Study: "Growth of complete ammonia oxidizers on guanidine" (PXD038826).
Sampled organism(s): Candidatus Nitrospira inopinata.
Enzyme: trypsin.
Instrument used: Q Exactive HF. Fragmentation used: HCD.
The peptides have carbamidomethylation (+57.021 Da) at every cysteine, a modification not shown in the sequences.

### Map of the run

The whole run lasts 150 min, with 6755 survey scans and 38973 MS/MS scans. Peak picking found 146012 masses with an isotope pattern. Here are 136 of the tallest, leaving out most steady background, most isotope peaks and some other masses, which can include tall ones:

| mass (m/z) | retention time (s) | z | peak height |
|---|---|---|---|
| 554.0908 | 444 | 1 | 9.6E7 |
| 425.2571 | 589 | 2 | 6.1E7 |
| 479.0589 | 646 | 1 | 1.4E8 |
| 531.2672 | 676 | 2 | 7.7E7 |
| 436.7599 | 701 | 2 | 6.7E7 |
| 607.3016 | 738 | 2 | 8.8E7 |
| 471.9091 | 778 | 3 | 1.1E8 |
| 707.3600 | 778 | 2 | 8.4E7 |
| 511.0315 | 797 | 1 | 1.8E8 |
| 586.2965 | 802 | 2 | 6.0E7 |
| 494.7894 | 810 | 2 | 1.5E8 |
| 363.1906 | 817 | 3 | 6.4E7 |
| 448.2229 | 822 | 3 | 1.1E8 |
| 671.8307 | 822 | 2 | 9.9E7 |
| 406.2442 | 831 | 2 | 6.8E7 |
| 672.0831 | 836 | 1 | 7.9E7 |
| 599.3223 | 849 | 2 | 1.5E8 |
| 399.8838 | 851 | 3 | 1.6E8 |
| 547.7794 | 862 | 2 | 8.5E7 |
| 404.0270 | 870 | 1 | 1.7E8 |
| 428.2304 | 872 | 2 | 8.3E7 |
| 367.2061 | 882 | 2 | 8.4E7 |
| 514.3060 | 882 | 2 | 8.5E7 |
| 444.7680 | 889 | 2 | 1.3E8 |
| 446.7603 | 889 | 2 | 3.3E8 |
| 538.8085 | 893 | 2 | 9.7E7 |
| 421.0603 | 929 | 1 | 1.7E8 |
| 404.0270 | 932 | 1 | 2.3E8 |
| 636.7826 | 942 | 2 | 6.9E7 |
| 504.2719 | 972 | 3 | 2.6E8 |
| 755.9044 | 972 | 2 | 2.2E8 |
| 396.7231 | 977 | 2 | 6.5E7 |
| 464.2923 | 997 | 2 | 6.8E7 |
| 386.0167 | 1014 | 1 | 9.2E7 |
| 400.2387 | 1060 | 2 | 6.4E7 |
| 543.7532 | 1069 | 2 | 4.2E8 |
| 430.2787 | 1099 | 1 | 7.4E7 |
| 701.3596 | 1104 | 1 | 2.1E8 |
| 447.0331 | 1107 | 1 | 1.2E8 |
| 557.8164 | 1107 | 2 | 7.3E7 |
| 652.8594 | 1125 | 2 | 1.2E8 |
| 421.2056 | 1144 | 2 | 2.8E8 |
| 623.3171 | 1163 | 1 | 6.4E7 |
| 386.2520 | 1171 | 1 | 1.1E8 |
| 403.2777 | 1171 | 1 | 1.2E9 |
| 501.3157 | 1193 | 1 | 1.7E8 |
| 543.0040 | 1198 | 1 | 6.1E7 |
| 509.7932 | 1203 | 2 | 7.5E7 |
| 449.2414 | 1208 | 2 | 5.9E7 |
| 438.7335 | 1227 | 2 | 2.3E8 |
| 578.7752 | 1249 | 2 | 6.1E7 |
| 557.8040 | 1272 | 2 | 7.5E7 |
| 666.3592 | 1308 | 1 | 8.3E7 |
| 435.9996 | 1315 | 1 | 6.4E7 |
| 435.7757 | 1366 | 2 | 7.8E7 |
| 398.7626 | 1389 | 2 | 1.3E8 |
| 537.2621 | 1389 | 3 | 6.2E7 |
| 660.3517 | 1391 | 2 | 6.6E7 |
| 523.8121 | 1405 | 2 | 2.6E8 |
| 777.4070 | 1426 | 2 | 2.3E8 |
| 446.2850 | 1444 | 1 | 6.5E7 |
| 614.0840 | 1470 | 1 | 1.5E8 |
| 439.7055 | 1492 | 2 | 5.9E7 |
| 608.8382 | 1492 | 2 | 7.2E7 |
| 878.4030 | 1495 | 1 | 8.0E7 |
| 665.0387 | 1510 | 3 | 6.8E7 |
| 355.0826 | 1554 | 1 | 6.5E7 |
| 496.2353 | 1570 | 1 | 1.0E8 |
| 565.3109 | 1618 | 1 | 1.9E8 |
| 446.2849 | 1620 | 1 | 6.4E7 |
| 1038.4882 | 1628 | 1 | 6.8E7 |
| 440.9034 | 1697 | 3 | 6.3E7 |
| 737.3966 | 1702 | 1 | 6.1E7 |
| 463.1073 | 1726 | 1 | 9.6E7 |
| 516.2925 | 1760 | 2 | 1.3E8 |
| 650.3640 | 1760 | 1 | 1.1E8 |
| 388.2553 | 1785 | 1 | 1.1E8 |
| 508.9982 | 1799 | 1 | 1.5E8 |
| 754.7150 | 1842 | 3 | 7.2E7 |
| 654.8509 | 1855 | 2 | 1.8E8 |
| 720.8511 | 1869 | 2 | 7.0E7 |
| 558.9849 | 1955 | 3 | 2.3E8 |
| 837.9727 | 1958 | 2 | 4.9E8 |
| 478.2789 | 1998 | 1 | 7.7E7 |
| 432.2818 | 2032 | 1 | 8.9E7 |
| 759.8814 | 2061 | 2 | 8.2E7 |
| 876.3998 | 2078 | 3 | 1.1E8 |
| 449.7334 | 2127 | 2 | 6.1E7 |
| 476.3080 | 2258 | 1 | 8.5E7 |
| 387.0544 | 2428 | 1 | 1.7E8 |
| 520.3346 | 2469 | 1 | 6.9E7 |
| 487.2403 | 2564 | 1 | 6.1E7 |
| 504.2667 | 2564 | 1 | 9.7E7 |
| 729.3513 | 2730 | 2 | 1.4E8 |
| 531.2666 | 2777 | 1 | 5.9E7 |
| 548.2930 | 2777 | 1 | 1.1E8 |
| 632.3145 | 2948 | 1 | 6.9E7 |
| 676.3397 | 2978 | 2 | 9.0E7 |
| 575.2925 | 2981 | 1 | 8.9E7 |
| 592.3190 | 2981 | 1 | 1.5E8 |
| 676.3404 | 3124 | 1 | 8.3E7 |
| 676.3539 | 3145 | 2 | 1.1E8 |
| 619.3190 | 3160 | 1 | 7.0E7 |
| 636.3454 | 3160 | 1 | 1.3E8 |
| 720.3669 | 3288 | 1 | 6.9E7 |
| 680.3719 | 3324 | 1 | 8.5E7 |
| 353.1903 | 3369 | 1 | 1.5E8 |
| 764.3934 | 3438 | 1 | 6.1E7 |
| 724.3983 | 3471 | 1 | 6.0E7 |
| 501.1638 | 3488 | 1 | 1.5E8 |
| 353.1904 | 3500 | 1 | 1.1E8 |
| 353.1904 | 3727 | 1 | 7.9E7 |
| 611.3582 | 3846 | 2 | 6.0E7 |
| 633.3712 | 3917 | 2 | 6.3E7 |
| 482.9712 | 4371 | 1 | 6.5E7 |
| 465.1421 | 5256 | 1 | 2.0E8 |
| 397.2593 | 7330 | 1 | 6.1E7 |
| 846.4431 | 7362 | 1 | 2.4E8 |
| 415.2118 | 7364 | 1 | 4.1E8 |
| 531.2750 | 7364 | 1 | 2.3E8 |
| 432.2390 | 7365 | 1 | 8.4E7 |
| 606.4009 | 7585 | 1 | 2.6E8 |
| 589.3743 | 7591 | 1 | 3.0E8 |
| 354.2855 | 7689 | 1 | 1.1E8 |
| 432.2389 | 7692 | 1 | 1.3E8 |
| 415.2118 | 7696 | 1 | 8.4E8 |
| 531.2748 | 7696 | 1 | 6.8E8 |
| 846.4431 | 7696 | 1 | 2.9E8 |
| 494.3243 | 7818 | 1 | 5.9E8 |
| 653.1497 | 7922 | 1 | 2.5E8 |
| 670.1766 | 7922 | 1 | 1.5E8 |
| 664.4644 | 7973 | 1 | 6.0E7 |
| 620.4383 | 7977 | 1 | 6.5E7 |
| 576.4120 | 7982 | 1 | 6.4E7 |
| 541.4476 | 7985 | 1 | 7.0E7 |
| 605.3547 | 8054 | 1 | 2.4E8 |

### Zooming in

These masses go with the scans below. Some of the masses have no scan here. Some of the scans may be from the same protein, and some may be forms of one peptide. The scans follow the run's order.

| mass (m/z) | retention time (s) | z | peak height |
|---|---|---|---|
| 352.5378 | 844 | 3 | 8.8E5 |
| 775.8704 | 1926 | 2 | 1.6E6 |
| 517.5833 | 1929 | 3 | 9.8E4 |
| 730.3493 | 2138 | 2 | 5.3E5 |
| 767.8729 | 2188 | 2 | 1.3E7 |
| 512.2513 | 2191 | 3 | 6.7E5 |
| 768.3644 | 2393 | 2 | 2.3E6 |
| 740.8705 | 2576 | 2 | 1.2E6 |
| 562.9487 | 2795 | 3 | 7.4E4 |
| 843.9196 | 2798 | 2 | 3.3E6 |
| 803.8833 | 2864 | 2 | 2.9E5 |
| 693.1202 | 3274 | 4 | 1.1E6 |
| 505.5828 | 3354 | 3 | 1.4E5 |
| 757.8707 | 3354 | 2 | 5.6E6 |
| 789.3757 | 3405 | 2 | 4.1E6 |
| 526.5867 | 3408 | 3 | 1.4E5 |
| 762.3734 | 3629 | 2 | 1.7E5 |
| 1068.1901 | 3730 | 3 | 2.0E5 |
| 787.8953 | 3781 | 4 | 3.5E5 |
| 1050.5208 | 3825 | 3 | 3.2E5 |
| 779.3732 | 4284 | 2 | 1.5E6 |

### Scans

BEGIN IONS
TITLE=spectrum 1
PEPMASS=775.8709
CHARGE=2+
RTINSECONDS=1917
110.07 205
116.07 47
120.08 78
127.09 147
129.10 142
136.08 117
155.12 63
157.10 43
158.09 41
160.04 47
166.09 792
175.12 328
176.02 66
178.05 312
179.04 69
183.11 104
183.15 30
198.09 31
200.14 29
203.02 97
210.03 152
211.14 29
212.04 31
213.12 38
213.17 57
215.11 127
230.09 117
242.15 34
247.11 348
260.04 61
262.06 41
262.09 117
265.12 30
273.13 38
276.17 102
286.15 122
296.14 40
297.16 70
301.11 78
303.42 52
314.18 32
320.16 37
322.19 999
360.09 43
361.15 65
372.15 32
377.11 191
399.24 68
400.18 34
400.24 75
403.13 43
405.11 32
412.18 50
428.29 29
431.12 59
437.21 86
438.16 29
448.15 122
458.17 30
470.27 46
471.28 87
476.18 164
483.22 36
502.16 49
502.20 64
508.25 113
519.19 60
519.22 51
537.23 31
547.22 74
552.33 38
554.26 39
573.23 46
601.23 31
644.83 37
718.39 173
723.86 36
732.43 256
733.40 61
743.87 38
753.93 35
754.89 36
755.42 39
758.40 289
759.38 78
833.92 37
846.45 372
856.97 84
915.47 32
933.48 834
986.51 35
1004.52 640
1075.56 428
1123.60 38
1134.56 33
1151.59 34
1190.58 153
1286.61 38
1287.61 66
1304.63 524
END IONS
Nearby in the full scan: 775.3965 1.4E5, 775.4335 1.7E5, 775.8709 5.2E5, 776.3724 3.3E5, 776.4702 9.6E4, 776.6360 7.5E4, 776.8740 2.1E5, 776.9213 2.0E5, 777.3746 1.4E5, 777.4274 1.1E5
Fragment assignments: imm(F) at 120.08; y1-NH3 at 158.09; y1 at 175.12; b2-CH4SO at 183.11; PI-CO internal at 183.15; PI internal at 211.14; b2 at 247.11; M[Oxidation]N internal at 262.09; b3-CH4SO at 297.16; NDA internal at 301.11; y2 at 322.19; b3 at 361.15; NDAA internal at 372.15; M[Oxidation]ND internal at 377.11; b4-CH4SO at 412.18; y3 at 437.21; M[Oxidation]NDA internal at 448.15; b4-H2O at 458.17; b4 at 476.18; b5-CH4SO at 483.22; y4 at 508.25; b5 at 547.22; b6-CH4SO at 554.26; b6-NH3 at 601.23; y6 at 718.39; p-CH4SO^2 at 743.87; y8 at 846.45; y9-H2O at 915.47; y9 at 933.48; y10-H2O at 986.51; y10 at 1004.52; y11 at 1075.56; y12 at 1190.58; y13-H2O at 1286.61; y13-NH3 at 1287.61; y13 at 1304.63
Interpretation: VM[Oxidation]NDAASAGPIADFR
Estimated confidence: 0.99

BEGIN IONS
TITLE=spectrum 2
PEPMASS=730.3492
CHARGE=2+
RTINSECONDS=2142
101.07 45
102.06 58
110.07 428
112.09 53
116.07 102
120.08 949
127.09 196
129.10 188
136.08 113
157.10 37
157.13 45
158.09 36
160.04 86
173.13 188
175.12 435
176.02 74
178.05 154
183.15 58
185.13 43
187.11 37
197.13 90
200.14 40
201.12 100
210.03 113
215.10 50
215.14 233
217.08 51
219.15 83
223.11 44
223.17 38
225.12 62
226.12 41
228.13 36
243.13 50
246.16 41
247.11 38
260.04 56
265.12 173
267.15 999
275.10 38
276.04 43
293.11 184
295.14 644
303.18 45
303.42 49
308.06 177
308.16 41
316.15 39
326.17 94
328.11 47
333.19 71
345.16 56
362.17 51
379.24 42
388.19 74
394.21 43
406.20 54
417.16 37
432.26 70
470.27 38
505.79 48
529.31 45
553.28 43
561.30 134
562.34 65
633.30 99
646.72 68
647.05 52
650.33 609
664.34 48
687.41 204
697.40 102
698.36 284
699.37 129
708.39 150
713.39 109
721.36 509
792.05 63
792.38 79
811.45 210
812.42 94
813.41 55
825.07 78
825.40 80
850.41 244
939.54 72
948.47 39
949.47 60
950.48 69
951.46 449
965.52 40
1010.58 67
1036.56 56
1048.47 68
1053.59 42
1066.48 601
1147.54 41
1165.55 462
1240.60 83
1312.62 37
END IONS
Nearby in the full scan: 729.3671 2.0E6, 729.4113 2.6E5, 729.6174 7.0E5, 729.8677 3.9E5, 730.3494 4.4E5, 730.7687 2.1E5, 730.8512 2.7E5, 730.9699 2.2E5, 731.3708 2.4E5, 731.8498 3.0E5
Fragment assignments: imm(Q) at 101.07; imm(E) at 102.06; imm(R-NH3) at 112.09; imm(F) at 120.08; imm(Y) at 136.08; y1-NH3 at 158.09; y1 at 175.12; VD-CO internal at 187.11; VD internal at 215.10; DT internal at 217.08; a2 at 267.15; b2 at 295.14; y2 at 303.18; VDT internal at 316.15; FVD internal at 362.17; b3 at 394.21; DTEA internal at 417.16; y4 at 553.28; y5-NH3 at 633.30; y5 at 650.33; y6 at 721.36; y7 at 850.41; y8 at 951.46; y9-H2O at 1048.47; y9 at 1066.48; y10-H2O at 1147.54; y10 at 1165.55; y11 at 1312.62
Interpretation: FFVDTEAPSYQR
Estimated confidence: 0.99

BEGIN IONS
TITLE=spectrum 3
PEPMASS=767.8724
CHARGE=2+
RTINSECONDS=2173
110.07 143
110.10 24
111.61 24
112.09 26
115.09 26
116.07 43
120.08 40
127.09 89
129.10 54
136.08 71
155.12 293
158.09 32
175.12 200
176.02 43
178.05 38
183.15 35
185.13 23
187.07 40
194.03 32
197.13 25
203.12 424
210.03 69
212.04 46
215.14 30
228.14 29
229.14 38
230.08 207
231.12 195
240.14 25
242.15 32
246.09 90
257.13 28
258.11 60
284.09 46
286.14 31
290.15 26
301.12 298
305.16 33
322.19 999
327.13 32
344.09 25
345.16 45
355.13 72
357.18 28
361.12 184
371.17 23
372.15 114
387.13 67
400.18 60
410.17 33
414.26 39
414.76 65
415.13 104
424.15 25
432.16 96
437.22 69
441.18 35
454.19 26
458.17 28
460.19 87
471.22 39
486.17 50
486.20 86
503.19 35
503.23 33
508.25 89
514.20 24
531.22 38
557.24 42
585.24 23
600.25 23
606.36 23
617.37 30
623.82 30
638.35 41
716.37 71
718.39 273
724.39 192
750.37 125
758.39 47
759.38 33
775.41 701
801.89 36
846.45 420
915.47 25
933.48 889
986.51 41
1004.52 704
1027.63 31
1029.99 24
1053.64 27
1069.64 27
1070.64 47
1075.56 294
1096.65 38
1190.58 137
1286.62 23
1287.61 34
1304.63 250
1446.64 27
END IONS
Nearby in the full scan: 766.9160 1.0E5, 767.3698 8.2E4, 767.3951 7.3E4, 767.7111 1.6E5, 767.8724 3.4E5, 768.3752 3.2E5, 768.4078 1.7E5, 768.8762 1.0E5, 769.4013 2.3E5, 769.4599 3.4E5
Against scan 1, this peptide measures about 16.00 Da lighter. Shared peaks include scan 1's y4, y6, y8, y9, y10, y11, y12 and y13. Shifted by that mass: that scan's b2 to 231.12, b3 to 345.16, b4 to 460.19, b5 to 531.22.
Fragment assignments: imm(R-NH3) at 112.09; imm(F) at 120.08; y1-NH3 at 158.09; y1 at 175.12; IA internal at 185.13; DA internal at 187.07; a2 at 203.12; ND internal at 230.08; b2 at 231.12; MN internal at 246.09; DAA internal at 258.11; NDA internal at 301.12; y2-NH3 at 305.16; y2 at 322.19; b3 at 345.16; MND internal at 361.12; NDAA internal at 372.15; MNDA internal at 432.16; y3 at 437.22; b4 at 460.19; a5 at 503.23; y4 at 508.25; b5-NH3 at 514.20; b5 at 531.22; b6-NH3 at 585.24; y6 at 718.39; y7-NH3 at 758.39; y7 at 775.41; y8 at 846.45; y9-H2O at 915.47; y9 at 933.48; y10-H2O at 986.51; y10 at 1004.52; y11 at 1075.56; y12 at 1190.58; y13-H2O at 1286.62; y13-H2O M+1 at 1287.61; y13 at 1304.63
Interpretation: VMNDAASAGPIADFR
Estimated confidence: 0.99

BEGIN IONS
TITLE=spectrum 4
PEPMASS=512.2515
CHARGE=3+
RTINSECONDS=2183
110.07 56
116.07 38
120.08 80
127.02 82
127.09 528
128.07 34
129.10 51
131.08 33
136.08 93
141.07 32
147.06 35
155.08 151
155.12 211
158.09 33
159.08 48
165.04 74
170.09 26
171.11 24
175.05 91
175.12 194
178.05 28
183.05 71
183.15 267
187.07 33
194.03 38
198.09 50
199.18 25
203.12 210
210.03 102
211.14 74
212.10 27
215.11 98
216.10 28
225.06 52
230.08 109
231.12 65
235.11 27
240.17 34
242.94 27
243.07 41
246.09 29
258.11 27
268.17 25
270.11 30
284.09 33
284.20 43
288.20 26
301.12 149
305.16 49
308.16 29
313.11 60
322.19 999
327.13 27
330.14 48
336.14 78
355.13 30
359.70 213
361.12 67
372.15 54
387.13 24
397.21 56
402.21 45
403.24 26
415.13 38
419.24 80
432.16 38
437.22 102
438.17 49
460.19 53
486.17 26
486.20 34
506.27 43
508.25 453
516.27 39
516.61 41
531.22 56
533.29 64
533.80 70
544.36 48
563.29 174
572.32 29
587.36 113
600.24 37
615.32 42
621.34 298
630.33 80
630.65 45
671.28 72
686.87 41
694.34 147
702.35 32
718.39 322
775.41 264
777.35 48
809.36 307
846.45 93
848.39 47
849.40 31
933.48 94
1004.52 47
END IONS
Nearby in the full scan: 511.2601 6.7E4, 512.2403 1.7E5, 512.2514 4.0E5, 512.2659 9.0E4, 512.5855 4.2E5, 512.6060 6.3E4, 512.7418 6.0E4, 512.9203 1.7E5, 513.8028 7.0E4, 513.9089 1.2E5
Same neutral mass as scan 3, in a different charge state and at about the same time. Recurring here: that scan's y2, y3, y4, y6, y7, y8, y9 and y10.
Fragment assignments: imm(F) at 120.08; GP-CO internal at 127.09; AS-CO internal at 131.08; AS-H2O internal at 141.07; GP internal at 155.08; y1-NH3 at 158.09; AS internal at 159.08; y1 at 175.12; PI-CO internal at 183.15; DA internal at 187.07; SAG-H2O internal at 198.09; a2 at 203.12; PI internal at 211.14; SAG internal at 216.10; ND internal at 230.08; b2 at 231.12; MN internal at 246.09; DAA internal at 258.11; GPI internal at 268.17; NDA internal at 301.12; y2-NH3 at 305.16; y2 at 322.19; y6^2 at 359.70; MND internal at 361.12; NDAA internal at 372.15; PIAD internal at 397.21; MNDA internal at 432.16; y3 at 437.22; b4 at 460.19; y4 at 508.25; b5 at 531.22; y5 at 621.34; b7-H2O at 671.28; y6 at 718.39; y7 at 775.41; y8 at 846.45; y9 at 933.48; y10 at 1004.52
Interpretation: VMNDAASAGPIADFR
Estimated confidence: 0.99

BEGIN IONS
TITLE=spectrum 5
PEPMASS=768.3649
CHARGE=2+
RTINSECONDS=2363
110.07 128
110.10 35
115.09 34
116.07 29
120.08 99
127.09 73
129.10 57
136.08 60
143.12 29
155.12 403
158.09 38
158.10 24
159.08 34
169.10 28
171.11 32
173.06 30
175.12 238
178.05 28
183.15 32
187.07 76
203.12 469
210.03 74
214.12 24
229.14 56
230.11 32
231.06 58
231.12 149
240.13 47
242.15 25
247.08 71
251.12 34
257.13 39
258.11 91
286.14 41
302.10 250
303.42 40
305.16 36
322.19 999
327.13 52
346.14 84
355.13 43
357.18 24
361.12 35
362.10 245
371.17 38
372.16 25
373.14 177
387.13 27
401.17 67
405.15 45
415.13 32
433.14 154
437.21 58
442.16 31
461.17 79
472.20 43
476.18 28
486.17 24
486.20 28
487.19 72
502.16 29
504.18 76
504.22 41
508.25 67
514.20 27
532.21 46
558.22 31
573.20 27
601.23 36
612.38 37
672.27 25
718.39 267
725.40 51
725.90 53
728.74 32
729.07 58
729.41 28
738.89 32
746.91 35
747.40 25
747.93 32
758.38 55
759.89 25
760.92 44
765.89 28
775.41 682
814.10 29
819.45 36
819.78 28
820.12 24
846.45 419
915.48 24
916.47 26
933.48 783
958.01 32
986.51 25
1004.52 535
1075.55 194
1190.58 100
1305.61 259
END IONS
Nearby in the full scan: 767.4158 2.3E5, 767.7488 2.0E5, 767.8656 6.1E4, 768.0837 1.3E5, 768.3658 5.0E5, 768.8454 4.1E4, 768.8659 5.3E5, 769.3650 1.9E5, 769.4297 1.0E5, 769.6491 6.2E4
Against scan 4, this peptide measures about 0.98 Da heavier. The peaks in common include scan 4's y2, y3, y4, y6, y7, y8, y9 and y10. Moved by the same mass: that scan's b4 to 461.17, b5 to 532.21.
Fragment assignments: imm(F) at 120.08; y1-NH3 at 158.09; AS internal at 159.08; y1 at 175.12; DA internal at 187.07; a2 at 203.12; AAS internal at 230.11; N[Deamidated]D internal at 231.06; b2 at 231.12; MN[Deamidated] internal at 247.08; DAA internal at 258.11; N[Deamidated]DA internal at 302.10; y2-NH3 at 305.16; y2 at 322.19; b3 at 346.14; MN[Deamidated]D internal at 362.10; N[Deamidated]DAA internal at 373.14; MN[Deamidated]DA internal at 433.14; y3 at 437.21; b4 at 461.17; a5 at 504.22; y4 at 508.25; b5-H2O at 514.20; b5 at 532.21; b7-H2O at 672.27; y6 at 718.39; y7-NH3 at 758.38; y7 at 775.41; y8 at 846.45; y9-H2O at 915.48; y9-H2O M+1 at 916.47; y9 at 933.48; y10-H2O at 986.51; y10 at 1004.52; y11 at 1075.55; y12 at 1190.58; y13 at 1305.61
Interpretation: VMN[Deamidated]DAASAGPIADFR
Estimated confidence: 0.99

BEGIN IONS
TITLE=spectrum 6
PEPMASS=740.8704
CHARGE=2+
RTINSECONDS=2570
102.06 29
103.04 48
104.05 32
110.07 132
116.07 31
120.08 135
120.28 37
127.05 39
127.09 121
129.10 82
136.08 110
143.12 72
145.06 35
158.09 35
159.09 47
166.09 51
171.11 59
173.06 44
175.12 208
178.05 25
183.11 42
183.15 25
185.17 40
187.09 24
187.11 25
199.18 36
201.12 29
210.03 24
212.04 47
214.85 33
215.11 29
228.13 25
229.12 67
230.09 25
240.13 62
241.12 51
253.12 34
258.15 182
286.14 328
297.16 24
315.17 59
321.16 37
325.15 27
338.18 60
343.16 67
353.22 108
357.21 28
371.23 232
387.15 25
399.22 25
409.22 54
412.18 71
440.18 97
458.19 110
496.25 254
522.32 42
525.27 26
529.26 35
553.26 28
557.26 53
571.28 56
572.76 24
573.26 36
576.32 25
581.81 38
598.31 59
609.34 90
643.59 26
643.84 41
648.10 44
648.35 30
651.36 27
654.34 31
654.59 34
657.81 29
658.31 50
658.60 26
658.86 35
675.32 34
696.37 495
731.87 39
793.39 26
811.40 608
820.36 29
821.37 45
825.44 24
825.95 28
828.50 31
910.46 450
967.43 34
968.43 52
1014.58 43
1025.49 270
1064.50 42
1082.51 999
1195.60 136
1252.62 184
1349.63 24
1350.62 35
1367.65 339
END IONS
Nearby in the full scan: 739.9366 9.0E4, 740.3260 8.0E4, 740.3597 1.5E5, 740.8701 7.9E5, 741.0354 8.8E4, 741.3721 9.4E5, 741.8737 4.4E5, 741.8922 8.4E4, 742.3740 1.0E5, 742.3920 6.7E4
Fragment assignments: imm(Y) at 136.08; GL-CO internal at 143.12; DG-CO internal at 145.06; y1-NH3 at 158.09; GL internal at 171.11; DG internal at 173.06; y1 at 175.12; a2 at 201.12; GLG internal at 228.13; b2 at 229.12; a3 at 258.15; b3 at 286.14; y2-NH3 at 321.16; y2 at 338.18; DGLG internal at 343.16; a4 at 371.23; GDVD internal at 387.15; b4 at 399.22; y3 at 409.22; y4 at 496.25; b6-H2O at 553.26; b6 at 571.28; y5 at 609.34; y13-H2O^2 at 675.32; y6 at 696.37; p-H2O^2 at 731.87; y7-H2O at 793.39; y7 at 811.40; y8 at 910.46; y9 at 1025.49; y10-H2O at 1064.50; y10 at 1082.51; y11 at 1195.60; y12 at 1252.62; y13-H2O at 1349.63; y13-NH3 at 1350.62; y13 at 1367.65
Interpretation: IDGLGDVDSISAYR
Estimated confidence: 0.99

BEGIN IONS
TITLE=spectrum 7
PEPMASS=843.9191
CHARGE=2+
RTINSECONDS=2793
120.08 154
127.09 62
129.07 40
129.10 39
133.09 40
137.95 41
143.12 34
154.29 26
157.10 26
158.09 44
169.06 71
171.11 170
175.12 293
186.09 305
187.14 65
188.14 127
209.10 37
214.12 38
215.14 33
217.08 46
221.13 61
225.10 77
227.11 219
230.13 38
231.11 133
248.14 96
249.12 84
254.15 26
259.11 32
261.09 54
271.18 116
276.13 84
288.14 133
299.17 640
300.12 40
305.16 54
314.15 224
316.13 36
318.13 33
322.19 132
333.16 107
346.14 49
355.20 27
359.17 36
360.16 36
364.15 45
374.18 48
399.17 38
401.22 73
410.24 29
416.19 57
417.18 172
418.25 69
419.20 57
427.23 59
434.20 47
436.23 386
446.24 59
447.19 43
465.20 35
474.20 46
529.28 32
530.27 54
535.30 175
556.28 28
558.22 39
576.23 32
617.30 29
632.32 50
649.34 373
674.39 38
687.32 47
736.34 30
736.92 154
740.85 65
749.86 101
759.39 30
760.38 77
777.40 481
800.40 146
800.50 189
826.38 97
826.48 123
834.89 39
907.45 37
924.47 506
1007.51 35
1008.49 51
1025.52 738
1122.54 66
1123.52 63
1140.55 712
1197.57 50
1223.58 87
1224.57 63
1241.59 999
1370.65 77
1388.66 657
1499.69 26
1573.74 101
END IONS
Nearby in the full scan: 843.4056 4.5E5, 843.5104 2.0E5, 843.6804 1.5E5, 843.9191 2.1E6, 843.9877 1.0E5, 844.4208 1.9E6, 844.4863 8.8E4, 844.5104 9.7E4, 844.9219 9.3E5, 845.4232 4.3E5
Fragment assignments: imm(F) at 120.08; a2 at 143.12; y1-NH3 at 158.09; b2 at 171.11; y1 at 175.12; GQ internal at 186.09; NV internal at 214.12; TD internal at 217.08; FT-CO internal at 221.13; FT-H2O internal at 231.11; QF-CO internal at 248.14; FT internal at 249.12; a3 at 271.18; QF internal at 276.13; b3 at 299.17; TDT-H2O internal at 300.12; y2-NH3 at 305.16; TDT internal at 318.13; y2 at 322.19; GQF internal at 333.16; FTD-H2O internal at 346.14; FTD internal at 364.15; a4 at 418.25; y3-NH3 at 419.20; GQFT internal at 434.20; y3 at 436.23; b4 at 446.24; FTDT internal at 465.20; b5-H2O at 529.28; b5-NH3 at 530.27; y4 at 535.30; y5-NH3 at 632.32; y5 at 649.34; y12-H2O^2 at 749.86; y6-NH3 at 760.38; y6 at 777.40; y7-NH3 at 907.45; y7 at 924.47; y8-H2O at 1007.51; y8-NH3 at 1008.49; y8 at 1025.52; y9-H2O at 1122.54; y9-NH3 at 1123.52; y9 at 1140.55; y10-H2O at 1223.58; y10-NH3 at 1224.57; y10 at 1241.59; y11-H2O at 1370.65; y11 at 1388.66; y12-NH3 at 1499.69; y13 at 1573.74
Interpretation: IGQFTDTFQNVNFR
Estimated confidence: 0.99

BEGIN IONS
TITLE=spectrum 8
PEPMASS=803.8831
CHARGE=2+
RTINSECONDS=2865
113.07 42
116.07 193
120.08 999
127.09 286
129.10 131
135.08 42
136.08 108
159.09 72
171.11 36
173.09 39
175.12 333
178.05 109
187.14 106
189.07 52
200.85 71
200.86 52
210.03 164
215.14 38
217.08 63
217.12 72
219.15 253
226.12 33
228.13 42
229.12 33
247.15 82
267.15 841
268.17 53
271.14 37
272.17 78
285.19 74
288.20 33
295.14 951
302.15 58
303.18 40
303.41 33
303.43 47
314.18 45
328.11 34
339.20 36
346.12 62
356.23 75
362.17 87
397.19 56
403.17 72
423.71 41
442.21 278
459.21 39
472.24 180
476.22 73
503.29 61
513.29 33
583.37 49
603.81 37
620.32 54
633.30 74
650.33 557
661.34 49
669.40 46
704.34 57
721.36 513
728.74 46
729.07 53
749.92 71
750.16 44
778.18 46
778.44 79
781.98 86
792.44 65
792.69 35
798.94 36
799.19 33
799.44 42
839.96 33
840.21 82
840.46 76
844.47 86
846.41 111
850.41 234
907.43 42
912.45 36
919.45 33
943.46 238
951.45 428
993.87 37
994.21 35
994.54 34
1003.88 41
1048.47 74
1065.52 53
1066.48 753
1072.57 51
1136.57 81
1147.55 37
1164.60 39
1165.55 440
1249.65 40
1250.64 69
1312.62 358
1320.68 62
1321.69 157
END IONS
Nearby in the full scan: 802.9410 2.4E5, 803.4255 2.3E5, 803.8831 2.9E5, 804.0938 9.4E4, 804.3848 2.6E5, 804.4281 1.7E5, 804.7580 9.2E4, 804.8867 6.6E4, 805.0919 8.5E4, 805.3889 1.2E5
Compared with scan 2, this peptide measures about 147.07 Da heavier. Shared peaks include that scan's y2, y5, y6, y7, y8, y9, y10 and y11.
Fragment assignments: imm(F) at 120.08; imm(Y) at 136.08; y1 at 175.12; DT internal at 217.08; FV-CO internal at 219.15; FV internal at 247.15; a2 at 267.15; b2 at 295.14; y2 at 303.18; DTE-H2O internal at 328.11; DTE internal at 346.12; FVD internal at 362.17; b3 at 442.21; PSYQ internal at 476.22; y5-NH3 at 633.30; y5 at 650.33; y6-NH3 at 704.34; y6 at 721.36; y7 at 850.41; y8 at 951.45; y9-H2O at 1048.47; y9 at 1066.48; y10-H2O at 1147.55; y10 at 1165.55; y11 at 1312.62
Interpretation: FFFVDTEAPSYQR
Estimated confidence: 0.99

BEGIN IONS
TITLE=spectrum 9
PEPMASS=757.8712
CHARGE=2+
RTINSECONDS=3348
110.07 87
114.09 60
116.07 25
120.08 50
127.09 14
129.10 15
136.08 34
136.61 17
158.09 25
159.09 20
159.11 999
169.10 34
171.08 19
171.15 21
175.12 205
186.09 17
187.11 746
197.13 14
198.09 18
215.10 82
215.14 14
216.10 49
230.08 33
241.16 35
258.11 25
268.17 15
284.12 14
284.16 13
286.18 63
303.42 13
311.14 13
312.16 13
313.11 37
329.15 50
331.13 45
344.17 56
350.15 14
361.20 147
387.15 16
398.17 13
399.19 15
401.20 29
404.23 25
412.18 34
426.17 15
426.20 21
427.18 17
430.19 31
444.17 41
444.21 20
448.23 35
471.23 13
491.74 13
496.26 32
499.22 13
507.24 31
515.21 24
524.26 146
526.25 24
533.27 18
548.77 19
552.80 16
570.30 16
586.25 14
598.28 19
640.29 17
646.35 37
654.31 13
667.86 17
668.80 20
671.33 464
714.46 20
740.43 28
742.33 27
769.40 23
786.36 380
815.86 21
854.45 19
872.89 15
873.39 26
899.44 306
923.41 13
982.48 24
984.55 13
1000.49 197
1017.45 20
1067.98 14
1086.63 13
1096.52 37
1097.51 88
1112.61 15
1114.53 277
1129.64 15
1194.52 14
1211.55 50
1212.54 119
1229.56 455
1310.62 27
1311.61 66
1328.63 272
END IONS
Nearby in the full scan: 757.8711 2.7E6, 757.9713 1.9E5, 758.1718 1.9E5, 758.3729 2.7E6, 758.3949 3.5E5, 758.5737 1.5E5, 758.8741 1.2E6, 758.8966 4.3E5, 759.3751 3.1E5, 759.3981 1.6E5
Fragment assignments: imm(F) at 120.08; imm(Y) at 136.08; y1-NH3 at 158.09; imm(W) at 159.09; a2 at 159.11; b2-H2O at 169.10; y1 at 175.12; b2 at 187.11; TL-H2O internal at 197.13; NT-H2O internal at 198.09; VD internal at 215.10; TL internal at 215.14; NT internal at 216.10; DN internal at 230.08; b3-H2O at 268.17; b3 at 286.18; FY internal at 311.14; DNT-H2O internal at 313.11; VDN internal at 329.15; DNT internal at 331.13; y2-NH3 at 344.17; YW internal at 350.15; y2 at 361.20; b4 at 401.20; DFY internal at 426.17; VDNT internal at 430.19; DNTL internal at 444.21; y7-H2O^2 at 491.74; y3-NH3 at 507.24; y3 at 524.26; y8-H2O^2 at 548.77; b6-H2O at 598.28; y4-NH3 at 654.31; y4 at 671.33; y5 at 786.36; y6 at 899.44; y7-H2O at 982.48; y7 at 1000.49; y8-H2O at 1096.52; y8-NH3 at 1097.51; y8 at 1114.53; y9-H2O at 1211.55; y9-NH3 at 1212.54; y9 at 1229.56; y10-H2O at 1310.62; y10-NH3 at 1311.61; y10 at 1328.63
Interpretation: SVVDNTLDFYWR
Estimated confidence: 0.99

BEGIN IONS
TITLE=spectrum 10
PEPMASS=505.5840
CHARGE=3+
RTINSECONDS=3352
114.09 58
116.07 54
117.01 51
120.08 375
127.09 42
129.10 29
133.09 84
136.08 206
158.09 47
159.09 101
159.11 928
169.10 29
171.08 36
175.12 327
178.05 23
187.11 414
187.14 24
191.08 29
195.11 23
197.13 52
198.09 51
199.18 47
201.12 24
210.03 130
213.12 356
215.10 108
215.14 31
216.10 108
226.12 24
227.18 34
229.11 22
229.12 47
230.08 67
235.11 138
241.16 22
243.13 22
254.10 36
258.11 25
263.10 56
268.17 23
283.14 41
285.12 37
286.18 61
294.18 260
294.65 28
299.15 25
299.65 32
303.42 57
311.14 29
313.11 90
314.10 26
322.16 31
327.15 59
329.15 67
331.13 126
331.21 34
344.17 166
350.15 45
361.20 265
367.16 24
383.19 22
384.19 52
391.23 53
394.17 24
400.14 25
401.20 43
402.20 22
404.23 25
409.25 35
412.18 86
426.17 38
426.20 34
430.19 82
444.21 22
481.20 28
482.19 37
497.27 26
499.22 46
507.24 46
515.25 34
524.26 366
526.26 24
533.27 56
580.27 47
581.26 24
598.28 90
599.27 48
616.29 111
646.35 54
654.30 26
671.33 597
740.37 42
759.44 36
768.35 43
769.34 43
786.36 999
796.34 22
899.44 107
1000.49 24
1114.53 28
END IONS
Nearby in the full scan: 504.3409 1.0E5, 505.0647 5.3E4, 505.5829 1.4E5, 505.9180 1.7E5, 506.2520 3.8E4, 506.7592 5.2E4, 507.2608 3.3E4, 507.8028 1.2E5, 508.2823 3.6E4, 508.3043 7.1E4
The same neutral mass as scan 9, at another charge and at about the same time. The peaks in common include that scan's y1, y2, y3, y4, y5, y6, y7 and y8.
Fragment assignments: imm(F) at 120.08; imm(Y) at 136.08; y1-NH3 at 158.09; imm(W) at 159.09; a2 at 159.11; b2-H2O at 169.10; y1 at 175.12; b2 at 187.11; TL-CO internal at 187.14; TL-H2O internal at 197.13; NT-H2O internal at 198.09; LD-CO internal at 201.12; VD internal at 215.10; TL internal at 215.14; NT internal at 216.10; LD internal at 229.12; DN internal at 230.08; DF-CO internal at 235.11; DF internal at 263.10; b3-H2O at 268.17; FY-CO internal at 283.14; b3 at 286.18; FY internal at 311.14; DNT-H2O internal at 313.11; YW-CO internal at 322.16; VDN internal at 329.15; DNT internal at 331.13; y2-NH3 at 344.17; YW internal at 350.15; y2 at 361.20; b4-H2O at 383.19; b4 at 401.20; DFY internal at 426.17; VDNT internal at 430.19; DNTL internal at 444.21; y3-NH3 at 507.24; b5 at 515.25; y3 at 524.26; b6-H2O at 598.28; b6-NH3 at 599.27; b6 at 616.29; y4-NH3 at 654.30; y4 at 671.33; y5-H2O at 768.35; y5-NH3 at 769.34; y5 at 786.36; y6 at 899.44; y7 at 1000.49; y8 at 1114.53
Interpretation: SVVDNTLDFYWR
Estimated confidence: 0.99

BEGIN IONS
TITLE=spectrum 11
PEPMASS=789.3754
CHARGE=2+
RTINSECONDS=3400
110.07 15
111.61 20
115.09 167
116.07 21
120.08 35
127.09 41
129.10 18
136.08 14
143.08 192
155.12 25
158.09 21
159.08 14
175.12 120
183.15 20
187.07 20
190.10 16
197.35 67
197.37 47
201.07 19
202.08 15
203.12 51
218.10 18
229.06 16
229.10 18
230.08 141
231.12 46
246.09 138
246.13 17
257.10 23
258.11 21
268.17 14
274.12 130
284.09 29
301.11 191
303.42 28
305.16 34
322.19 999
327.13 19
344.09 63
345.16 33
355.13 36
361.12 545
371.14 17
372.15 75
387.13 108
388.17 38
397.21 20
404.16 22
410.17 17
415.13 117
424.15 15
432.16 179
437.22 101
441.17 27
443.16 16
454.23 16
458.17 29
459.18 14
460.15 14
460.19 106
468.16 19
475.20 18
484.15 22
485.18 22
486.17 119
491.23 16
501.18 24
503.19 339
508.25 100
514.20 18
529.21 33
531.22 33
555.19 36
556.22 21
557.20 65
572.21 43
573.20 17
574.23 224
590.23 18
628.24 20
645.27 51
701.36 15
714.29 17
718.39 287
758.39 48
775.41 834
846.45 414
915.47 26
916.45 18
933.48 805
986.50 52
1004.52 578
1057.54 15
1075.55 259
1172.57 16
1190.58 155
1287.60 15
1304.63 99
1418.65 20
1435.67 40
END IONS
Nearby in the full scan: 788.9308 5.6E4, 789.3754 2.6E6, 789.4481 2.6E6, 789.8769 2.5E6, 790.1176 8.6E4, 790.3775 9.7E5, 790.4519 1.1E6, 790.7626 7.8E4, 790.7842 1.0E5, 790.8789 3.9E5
Against scan 4, this peptide measures about 43.00 Da heavier. Recurring here: that scan's y2, y3, y4, y6, y7, y8, y9 and y10. Shifted by that mass: that scan's b2 to 274.12, b4 to 503.19, b5 to 574.23.
Fragment assignments: a1 at 115.09; imm(F) at 120.08; b1 at 143.08; y1-NH3 at 158.09; AS internal at 159.08; y1 at 175.12; DA internal at 187.07; ND-CO internal at 202.08; MN-CO internal at 218.10; ND internal at 230.08; MN internal at 246.09; a2 at 246.13; DAA internal at 258.11; GPI internal at 268.17; b2 at 274.12; NDA internal at 301.11; y2-NH3 at 305.16; y2 at 322.19; MND internal at 361.12; b3-NH3 at 371.14; NDAA internal at 372.15; b3 at 388.17; PIAD internal at 397.21; MNDA internal at 432.16; y3 at 437.22; a4 at 475.20; b4-H2O at 485.18; b4-NH3 at 486.17; y4-NH3 at 491.23; b4 at 503.19; y4 at 508.25; b5-H2O at 556.22; b5-NH3 at 557.20; b5 at 574.23; b6-NH3 at 628.24; b6 at 645.27; y6-NH3 at 701.36; b7-H2O at 714.29; y6 at 718.39; y7-NH3 at 758.39; y7 at 775.41; y8 at 846.45; y9-H2O at 915.47; y9-NH3 at 916.45; y9 at 933.48; y10-H2O at 986.50; y10 at 1004.52; y11-H2O at 1057.54; y11 at 1075.55; y12-H2O at 1172.57; y12 at 1190.58; y13-NH3 at 1287.60; y13 at 1304.63; y14-NH3 at 1418.65; y14 at 1435.67
Interpretation: [Carbamyl]-VMNDAASAGPIADFR
Estimated confidence: 0.55

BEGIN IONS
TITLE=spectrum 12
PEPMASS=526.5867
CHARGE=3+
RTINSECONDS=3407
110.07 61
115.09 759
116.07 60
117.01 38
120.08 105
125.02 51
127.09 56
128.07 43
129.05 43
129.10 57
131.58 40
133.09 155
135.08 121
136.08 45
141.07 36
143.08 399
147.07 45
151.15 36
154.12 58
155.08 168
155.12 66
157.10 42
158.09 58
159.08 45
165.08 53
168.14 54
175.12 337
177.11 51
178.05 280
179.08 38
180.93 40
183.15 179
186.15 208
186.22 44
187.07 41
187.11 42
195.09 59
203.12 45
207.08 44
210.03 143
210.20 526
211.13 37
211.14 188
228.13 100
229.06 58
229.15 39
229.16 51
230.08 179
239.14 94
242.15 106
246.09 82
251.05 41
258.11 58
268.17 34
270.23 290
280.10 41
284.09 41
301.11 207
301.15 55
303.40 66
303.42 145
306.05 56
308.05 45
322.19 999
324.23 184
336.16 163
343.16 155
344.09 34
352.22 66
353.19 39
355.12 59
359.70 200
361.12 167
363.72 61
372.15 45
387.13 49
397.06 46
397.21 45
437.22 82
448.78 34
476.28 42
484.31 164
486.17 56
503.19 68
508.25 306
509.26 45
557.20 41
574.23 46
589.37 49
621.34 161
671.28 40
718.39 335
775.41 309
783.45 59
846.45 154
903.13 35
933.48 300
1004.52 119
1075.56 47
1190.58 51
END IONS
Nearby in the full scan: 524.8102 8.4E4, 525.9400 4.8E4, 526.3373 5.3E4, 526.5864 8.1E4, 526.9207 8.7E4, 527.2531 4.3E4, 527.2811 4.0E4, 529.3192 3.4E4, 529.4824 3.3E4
Against scan 4, the neutral mass is about 43.01 Da heavier. Recurring here: scan 4's y4, y5, y6, y6^2, y7, y8, y9 and y10. Shifted by that mass: that scan's b4 to 503.19, b5 to 574.23.
Fragment assignments: a1 at 115.09; imm(F) at 120.08; GP-CO internal at 127.09; AS-H2O internal at 141.07; b1 at 143.08; GP internal at 155.08; y1-NH3 at 158.09; AS internal at 159.08; y1 at 175.12; PI-CO internal at 183.15; DA internal at 187.07; PI internal at 211.14; ND internal at 230.08; MN internal at 246.09; DAA internal at 258.11; GPI internal at 268.17; NDA internal at 301.11; AASA internal at 301.15; y2 at 322.19; y6^2 at 359.70; MND internal at 361.12; NDAA internal at 372.15; PIAD internal at 397.21; y3 at 437.22; b4-NH3 at 486.17; b4 at 503.19; y4 at 508.25; b5-NH3 at 557.20; b5 at 574.23; y5 at 621.34; y6 at 718.39; y7 at 775.41; y8 at 846.45; y9 at 933.48; y10 at 1004.52; y11 at 1075.56; y12 at 1190.58
Interpretation: [Carbamyl]-VMNDAASAGPIADFR
Estimated confidence: 0.85

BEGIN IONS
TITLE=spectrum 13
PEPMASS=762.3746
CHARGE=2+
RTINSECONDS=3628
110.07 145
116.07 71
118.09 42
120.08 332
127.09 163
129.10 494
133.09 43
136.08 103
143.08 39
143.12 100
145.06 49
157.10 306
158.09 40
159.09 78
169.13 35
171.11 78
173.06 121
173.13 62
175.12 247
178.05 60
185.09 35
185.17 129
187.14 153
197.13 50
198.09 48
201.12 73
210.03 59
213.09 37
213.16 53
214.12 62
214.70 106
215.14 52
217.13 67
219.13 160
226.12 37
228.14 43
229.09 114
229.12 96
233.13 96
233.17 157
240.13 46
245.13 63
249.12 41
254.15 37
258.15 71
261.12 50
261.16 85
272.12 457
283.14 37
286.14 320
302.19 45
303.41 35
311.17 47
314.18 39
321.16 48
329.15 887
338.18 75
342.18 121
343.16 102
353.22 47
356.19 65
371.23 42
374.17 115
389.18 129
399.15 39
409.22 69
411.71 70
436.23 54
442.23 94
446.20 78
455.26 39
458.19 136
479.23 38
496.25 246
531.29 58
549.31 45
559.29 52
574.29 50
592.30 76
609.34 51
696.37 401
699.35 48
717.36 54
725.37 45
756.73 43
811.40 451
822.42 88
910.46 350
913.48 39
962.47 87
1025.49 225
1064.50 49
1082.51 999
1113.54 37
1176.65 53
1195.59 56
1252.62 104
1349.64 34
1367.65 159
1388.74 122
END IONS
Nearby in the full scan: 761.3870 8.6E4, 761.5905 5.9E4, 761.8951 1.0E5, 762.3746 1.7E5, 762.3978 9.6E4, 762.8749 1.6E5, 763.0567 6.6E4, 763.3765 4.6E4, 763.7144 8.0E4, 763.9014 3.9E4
Relative to scan 6, the neutral mass is about 43.01 Da heavier. Recurring here: that scan's y6, y7, y8, y9, y10, y11, y12 and y13. Moved by the same mass: scan 6's b2 to 272.12, b3 to 329.15, b4 to 442.23.
Fragment assignments: a1 at 129.10; imm(Y) at 136.08; GL-CO internal at 143.12; DG-CO internal at 145.06; b1 at 157.10; y1-NH3 at 158.09; GL internal at 171.11; DG internal at 173.06; SI-CO internal at 173.13; y1 at 175.12; SI internal at 201.12; GLG internal at 228.14; b2 at 272.12; DGL internal at 286.14; y2-NH3 at 321.16; b3 at 329.15; y2 at 338.18; DGLG internal at 343.16; y3 at 409.22; b4 at 442.23; y4-NH3 at 479.23; y4 at 496.25; y5 at 609.34; y6 at 696.37; y7 at 811.40; y8 at 910.46; y9 at 1025.49; y10-H2O at 1064.50; y10 at 1082.51; y11 at 1195.59; y12 at 1252.62; y13 at 1367.65
Interpretation: [Carbamyl]-IDGLGDVDSISAYR
Estimated confidence: 0.90

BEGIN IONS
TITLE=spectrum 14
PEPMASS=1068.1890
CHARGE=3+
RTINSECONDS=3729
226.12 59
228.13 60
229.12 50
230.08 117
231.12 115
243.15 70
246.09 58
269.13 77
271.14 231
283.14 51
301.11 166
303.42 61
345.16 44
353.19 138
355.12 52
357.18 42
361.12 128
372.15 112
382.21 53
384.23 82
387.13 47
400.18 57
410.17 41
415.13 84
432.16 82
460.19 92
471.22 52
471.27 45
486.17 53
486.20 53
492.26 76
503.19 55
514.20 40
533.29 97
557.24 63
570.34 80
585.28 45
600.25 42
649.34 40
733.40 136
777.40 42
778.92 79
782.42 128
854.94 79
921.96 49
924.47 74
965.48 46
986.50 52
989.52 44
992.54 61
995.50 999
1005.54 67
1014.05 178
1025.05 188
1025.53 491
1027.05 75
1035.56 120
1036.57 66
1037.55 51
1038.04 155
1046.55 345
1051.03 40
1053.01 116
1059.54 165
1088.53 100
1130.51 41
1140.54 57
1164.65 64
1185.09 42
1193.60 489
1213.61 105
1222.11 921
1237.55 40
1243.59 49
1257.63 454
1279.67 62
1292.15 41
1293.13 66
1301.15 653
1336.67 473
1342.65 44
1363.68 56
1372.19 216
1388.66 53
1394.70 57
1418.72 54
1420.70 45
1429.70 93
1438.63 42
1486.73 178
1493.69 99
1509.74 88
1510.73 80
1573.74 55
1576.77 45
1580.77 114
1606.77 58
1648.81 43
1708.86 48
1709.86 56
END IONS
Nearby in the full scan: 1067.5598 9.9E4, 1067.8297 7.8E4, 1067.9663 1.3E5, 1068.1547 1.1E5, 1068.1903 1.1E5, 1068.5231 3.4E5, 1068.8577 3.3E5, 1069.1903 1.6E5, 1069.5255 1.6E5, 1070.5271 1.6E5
Relative to scan 7, the neutral mass is about 1515.72 Da heavier. The peaks in common include that scan's y5, y6, y7, y9, y11 and y13.
Fragment assignments: AGP internal at 226.12; ND internal at 230.08; b2 at 231.12; MN internal at 246.09; NDA internal at 301.11; b3 at 345.16; MND internal at 361.12; NDAA internal at 372.15; MNDA internal at 432.16; b4 at 460.19; b5-NH3 at 514.20; y5 at 649.34; y6 at 777.40; y15^2 at 921.96; y7 at 924.47; y16-H2O^2 at 986.50; y16^2 at 995.50; y17^2 at 1053.01; y18^2 at 1088.53; y9 at 1140.54; y20-NH3^2 at 1185.09; y20^2 at 1193.60; y21-NH3^2 at 1213.61; y21^2 at 1222.11; y22^2 at 1257.63; y23-H2O^2 at 1292.15; y23^2 at 1301.15; y24^2 at 1336.67; y25-NH3^2 at 1363.68; y25^2 at 1372.19; y11 at 1388.66; y26-H2O^2 at 1420.70; y26^2 at 1429.70; y27^2 at 1486.73; y13 at 1573.74
Interpretation: VMNDAASAGPIADFRIGQFTDTFQNVNFR
Estimated confidence: 0.99

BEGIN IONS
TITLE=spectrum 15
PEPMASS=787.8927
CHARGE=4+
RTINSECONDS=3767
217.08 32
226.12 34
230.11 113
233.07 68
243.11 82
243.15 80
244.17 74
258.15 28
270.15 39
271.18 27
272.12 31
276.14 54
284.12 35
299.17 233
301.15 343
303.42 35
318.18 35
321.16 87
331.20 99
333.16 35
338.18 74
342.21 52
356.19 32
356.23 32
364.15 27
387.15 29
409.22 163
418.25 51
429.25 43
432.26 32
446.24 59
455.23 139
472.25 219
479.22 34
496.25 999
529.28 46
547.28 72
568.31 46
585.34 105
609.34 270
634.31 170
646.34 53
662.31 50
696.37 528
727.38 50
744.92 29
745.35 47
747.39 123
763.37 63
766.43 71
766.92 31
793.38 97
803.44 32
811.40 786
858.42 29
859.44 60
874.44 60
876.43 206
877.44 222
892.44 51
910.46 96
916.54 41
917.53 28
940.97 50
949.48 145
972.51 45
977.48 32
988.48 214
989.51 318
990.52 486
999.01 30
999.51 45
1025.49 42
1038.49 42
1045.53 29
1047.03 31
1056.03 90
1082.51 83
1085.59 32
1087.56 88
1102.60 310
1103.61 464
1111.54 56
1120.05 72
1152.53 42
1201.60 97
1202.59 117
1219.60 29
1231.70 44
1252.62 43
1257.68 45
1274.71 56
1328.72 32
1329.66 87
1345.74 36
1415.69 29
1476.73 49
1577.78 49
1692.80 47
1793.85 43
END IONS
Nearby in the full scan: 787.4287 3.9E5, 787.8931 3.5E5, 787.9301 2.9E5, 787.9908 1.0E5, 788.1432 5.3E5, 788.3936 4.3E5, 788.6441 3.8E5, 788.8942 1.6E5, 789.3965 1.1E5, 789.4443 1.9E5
Relative to scan 6, the neutral mass is about 1667.82 Da heavier. Recurring here: scan 6's y4, y5, y6, y7, y8, y9, y10 and y12.
Fragment assignments: TD internal at 217.08; QN internal at 243.11; a3 at 271.18; GDV internal at 272.12; QF internal at 276.14; b3 at 299.17; y2-NH3 at 321.16; GQF internal at 333.16; y2 at 338.18; FTD internal at 364.15; GDVD internal at 387.15; y3 at 409.22; a4 at 418.25; b4 at 446.24; y4-NH3 at 479.22; y4 at 496.25; b5-H2O at 529.28; y5 at 609.34; b6 at 662.31; y6 at 696.37; b7-H2O at 745.35; b7 at 763.37; y7-H2O at 793.38; y7 at 811.40; y8 at 910.46; y17-NH3^2 at 940.97; y17^2 at 949.48; b17^2 at 977.48; y18^2 at 999.01; y18^2 M+1 at 999.51; y9 at 1025.49; b9 at 1038.49; y19-H2O^2 at 1047.03; y19^2 at 1056.03; y10 at 1082.51; b20-NH3^2 at 1111.54; b20^2 at 1120.05; b10 at 1152.53; y12 at 1252.62
Interpretation: IGQFTDTFQNVNFRIDGLGDVDSISAYR
Estimated confidence: 0.99

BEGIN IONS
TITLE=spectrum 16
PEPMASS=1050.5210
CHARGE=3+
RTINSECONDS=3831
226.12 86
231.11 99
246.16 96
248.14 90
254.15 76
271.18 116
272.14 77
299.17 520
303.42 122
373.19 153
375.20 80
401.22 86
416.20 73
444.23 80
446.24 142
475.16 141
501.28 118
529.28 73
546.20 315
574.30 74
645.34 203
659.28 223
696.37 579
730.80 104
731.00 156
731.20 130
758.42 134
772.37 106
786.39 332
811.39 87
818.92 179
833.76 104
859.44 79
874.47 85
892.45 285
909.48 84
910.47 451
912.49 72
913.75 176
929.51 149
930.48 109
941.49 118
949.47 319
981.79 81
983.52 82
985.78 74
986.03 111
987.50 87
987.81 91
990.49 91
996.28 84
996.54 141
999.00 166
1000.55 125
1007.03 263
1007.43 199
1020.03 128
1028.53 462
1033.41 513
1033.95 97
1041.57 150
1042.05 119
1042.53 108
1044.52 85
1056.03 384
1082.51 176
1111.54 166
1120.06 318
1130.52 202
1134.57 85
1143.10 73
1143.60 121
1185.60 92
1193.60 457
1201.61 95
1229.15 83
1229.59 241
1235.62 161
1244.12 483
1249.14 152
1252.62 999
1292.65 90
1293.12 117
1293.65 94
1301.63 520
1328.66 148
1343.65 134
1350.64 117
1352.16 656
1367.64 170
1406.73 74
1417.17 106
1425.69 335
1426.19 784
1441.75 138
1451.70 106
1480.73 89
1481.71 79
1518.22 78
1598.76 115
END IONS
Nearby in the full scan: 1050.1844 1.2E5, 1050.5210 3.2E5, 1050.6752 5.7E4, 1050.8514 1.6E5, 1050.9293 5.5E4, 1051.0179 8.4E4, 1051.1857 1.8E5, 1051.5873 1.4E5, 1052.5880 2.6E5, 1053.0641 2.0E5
Fragment assignments: a3 at 271.18; b3 at 299.17; b4 at 446.24; b5-H2O at 529.28; y6 at 696.37; y7 at 811.39; y15^2 at 818.92; y16^2 at 892.45; y8 at 910.47; y17^2 at 949.47; y18-NH3^2 at 990.49; y18^2 at 999.00; y19^2 at 1056.03; y10 at 1082.51; y21^2 at 1193.60; y22-NH3^2 at 1235.62; y22^2 at 1244.12; y12 at 1252.62; y23-NH3^2 at 1293.12; y23^2 at 1301.63; y24-NH3^2 at 1343.65; y24^2 at 1352.16; y13 at 1367.64; y25-NH3^2 at 1417.17; y25^2 at 1425.69; y25^2 M+1 at 1426.19; y14 at 1480.73; y27^2 at 1518.22
Interpretation: IGQFTDTFQNVNFRIDGLGDVDSISAYR picked at isotope +1
Estimated confidence: 0.99

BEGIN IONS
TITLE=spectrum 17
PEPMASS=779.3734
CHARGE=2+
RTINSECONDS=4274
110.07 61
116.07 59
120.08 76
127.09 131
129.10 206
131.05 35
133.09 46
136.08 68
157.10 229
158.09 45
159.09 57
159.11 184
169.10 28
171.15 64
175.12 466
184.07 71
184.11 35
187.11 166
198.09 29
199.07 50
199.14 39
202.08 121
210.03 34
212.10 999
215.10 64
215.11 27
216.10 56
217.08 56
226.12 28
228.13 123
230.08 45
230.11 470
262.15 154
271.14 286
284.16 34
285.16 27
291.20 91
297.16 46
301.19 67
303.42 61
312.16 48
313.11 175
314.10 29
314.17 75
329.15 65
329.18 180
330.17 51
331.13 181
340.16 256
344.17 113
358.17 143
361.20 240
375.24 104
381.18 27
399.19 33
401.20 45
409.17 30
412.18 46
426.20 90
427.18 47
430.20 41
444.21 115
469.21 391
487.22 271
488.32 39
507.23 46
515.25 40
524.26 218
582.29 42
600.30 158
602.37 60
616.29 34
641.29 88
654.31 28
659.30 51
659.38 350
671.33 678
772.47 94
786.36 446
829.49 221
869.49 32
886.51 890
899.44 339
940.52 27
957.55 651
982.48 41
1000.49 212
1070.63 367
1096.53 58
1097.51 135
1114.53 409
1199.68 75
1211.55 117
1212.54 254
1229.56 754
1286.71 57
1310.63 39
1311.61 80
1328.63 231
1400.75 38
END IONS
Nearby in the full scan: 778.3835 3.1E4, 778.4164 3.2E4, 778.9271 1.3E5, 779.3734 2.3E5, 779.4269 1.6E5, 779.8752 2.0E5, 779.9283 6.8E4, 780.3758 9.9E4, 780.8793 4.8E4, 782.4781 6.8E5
Against scan 10, the neutral mass is about 43.00 Da heavier. Shared peaks include scan 10's y1, y2, y3, y4, y5, y6, y7 and y8. Moved by the same mass: scan 10's b2 to 230.11, b3 to 329.18, b4 to 444.21, b6 to 659.30.
Fragment assignments: imm(F) at 120.08; b1 at 131.05; imm(Y) at 136.08; y1-NH3 at 158.09; imm(W) at 159.09; VV-CO internal at 171.15; y1 at 175.12; VD-CO internal at 187.11; NT-H2O internal at 198.09; VV internal at 199.14; DN-CO internal at 202.08; b2-H2O at 212.10; VD internal at 215.10; NT internal at 216.10; DN internal at 230.08; b2 at 230.11; a3 at 301.19; TLD-H2O internal at 312.16; DNT-H2O internal at 313.11; VVD internal at 314.17; VDN internal at 329.15; b3 at 329.18; TLD internal at 330.17; DNT internal at 331.13; y2-NH3 at 344.17; y2 at 361.20; b4-H2O at 426.20; VDNT internal at 430.20; b4 at 444.21; y3-NH3 at 507.23; y3 at 524.26; b6-H2O at 641.29; y4-NH3 at 654.31; b6 at 659.30; y4 at 671.33; y5 at 786.36; y6 at 899.44; y7-H2O at 982.48; y7 at 1000.49; y8-H2O at 1096.53; y8-NH3 at 1097.51; y8 at 1114.53; y9-H2O at 1211.55; y9-NH3 at 1212.54; y9 at 1229.56; y10-H2O at 1310.63; y10-NH3 at 1311.61; y10 at 1328.63
Interpretation: [Carbamyl]-SVVDNTLDFYWR
Estimated confidence: 0.85

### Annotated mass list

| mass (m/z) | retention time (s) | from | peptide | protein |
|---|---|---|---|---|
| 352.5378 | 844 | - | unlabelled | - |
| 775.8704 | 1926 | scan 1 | VM[Oxidation]NDAASAGPIADFR | PEP-CTERM protein-sorting domain-containing protein (A0A0S4KVL6) |
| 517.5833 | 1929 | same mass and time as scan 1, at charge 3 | VM[Oxidation]NDAASAGPIADFR | PEP-CTERM protein-sorting domain-containing protein (A0A0S4KVL6) |
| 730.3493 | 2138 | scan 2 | FFVDTEAPSYQR | PEP-CTERM protein-sorting domain-containing protein (A0A0S4KVL6) |
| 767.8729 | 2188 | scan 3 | VMNDAASAGPIADFR | PEP-CTERM protein-sorting domain-containing protein (A0A0S4KVL6) |
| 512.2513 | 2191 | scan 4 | VMNDAASAGPIADFR | PEP-CTERM protein-sorting domain-containing protein (A0A0S4KVL6) |
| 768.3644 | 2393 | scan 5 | VMN[Deamidated]DAASAGPIADFR | PEP-CTERM protein-sorting domain-containing protein (A0A0S4KVL6) |
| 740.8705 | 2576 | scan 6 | IDGLGDVDSISAYR | PEP-CTERM protein-sorting domain-containing protein (A0A0S4KVL6) |
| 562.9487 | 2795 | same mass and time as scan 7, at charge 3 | IGQFTDTFQNVNFR | PEP-CTERM protein-sorting domain-containing protein (A0A0S4KVL6) |
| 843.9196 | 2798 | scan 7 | IGQFTDTFQNVNFR | PEP-CTERM protein-sorting domain-containing protein (A0A0S4KVL6) |
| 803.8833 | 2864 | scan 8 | FFFVDTEAPSYQR | PEP-CTERM protein-sorting domain-containing protein (A0A0S4KVL6) |
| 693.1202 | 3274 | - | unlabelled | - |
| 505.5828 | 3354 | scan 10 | SVVDNTLDFYWR | PEP-CTERM protein-sorting domain-containing protein (A0A0S4KVL6) |
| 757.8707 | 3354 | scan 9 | SVVDNTLDFYWR | PEP-CTERM protein-sorting domain-containing protein (A0A0S4KVL6) |
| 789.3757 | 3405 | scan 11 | [Carbamyl]-VMNDAASAGPIADFR (uncertain) | PEP-CTERM protein-sorting domain-containing protein (A0A0S4KVL6), if the peptide is right |
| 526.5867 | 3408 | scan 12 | [Carbamyl]-VMNDAASAGPIADFR | PEP-CTERM protein-sorting domain-containing protein (A0A0S4KVL6) |
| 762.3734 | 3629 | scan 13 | [Carbamyl]-IDGLGDVDSISAYR | PEP-CTERM protein-sorting domain-containing protein (A0A0S4KVL6) |
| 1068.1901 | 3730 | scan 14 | VMNDAASAGPIADFRIGQFTDTFQNVNFR | PEP-CTERM protein-sorting domain-containing protein (A0A0S4KVL6) |
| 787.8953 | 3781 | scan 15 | IGQFTDTFQNVNFRIDGLGDVDSISAYR | PEP-CTERM protein-sorting domain-containing protein (A0A0S4KVL6) |
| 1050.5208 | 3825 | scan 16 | IGQFTDTFQNVNFRIDGLGDVDSISAYR picked at isotope +1 | PEP-CTERM protein-sorting domain-containing protein (A0A0S4KVL6) |
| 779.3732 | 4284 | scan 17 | [Carbamyl]-SVVDNTLDFYWR | PEP-CTERM protein-sorting domain-containing protein (A0A0S4KVL6) |

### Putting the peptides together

- Scans 1, 2, 3, 4, 5, 6, 7, 8, 9, 10, 12, 13, 14, 15, 16 and 17: 8 peptides of PEP-CTERM protein-sorting domain-containing protein (NITINOP_3193, A0A0S4KVL6, Candidatus Nitrospira). These scans cover residues 84-138 and 163-175 of its 226 residues. Scan 11 may belong here too.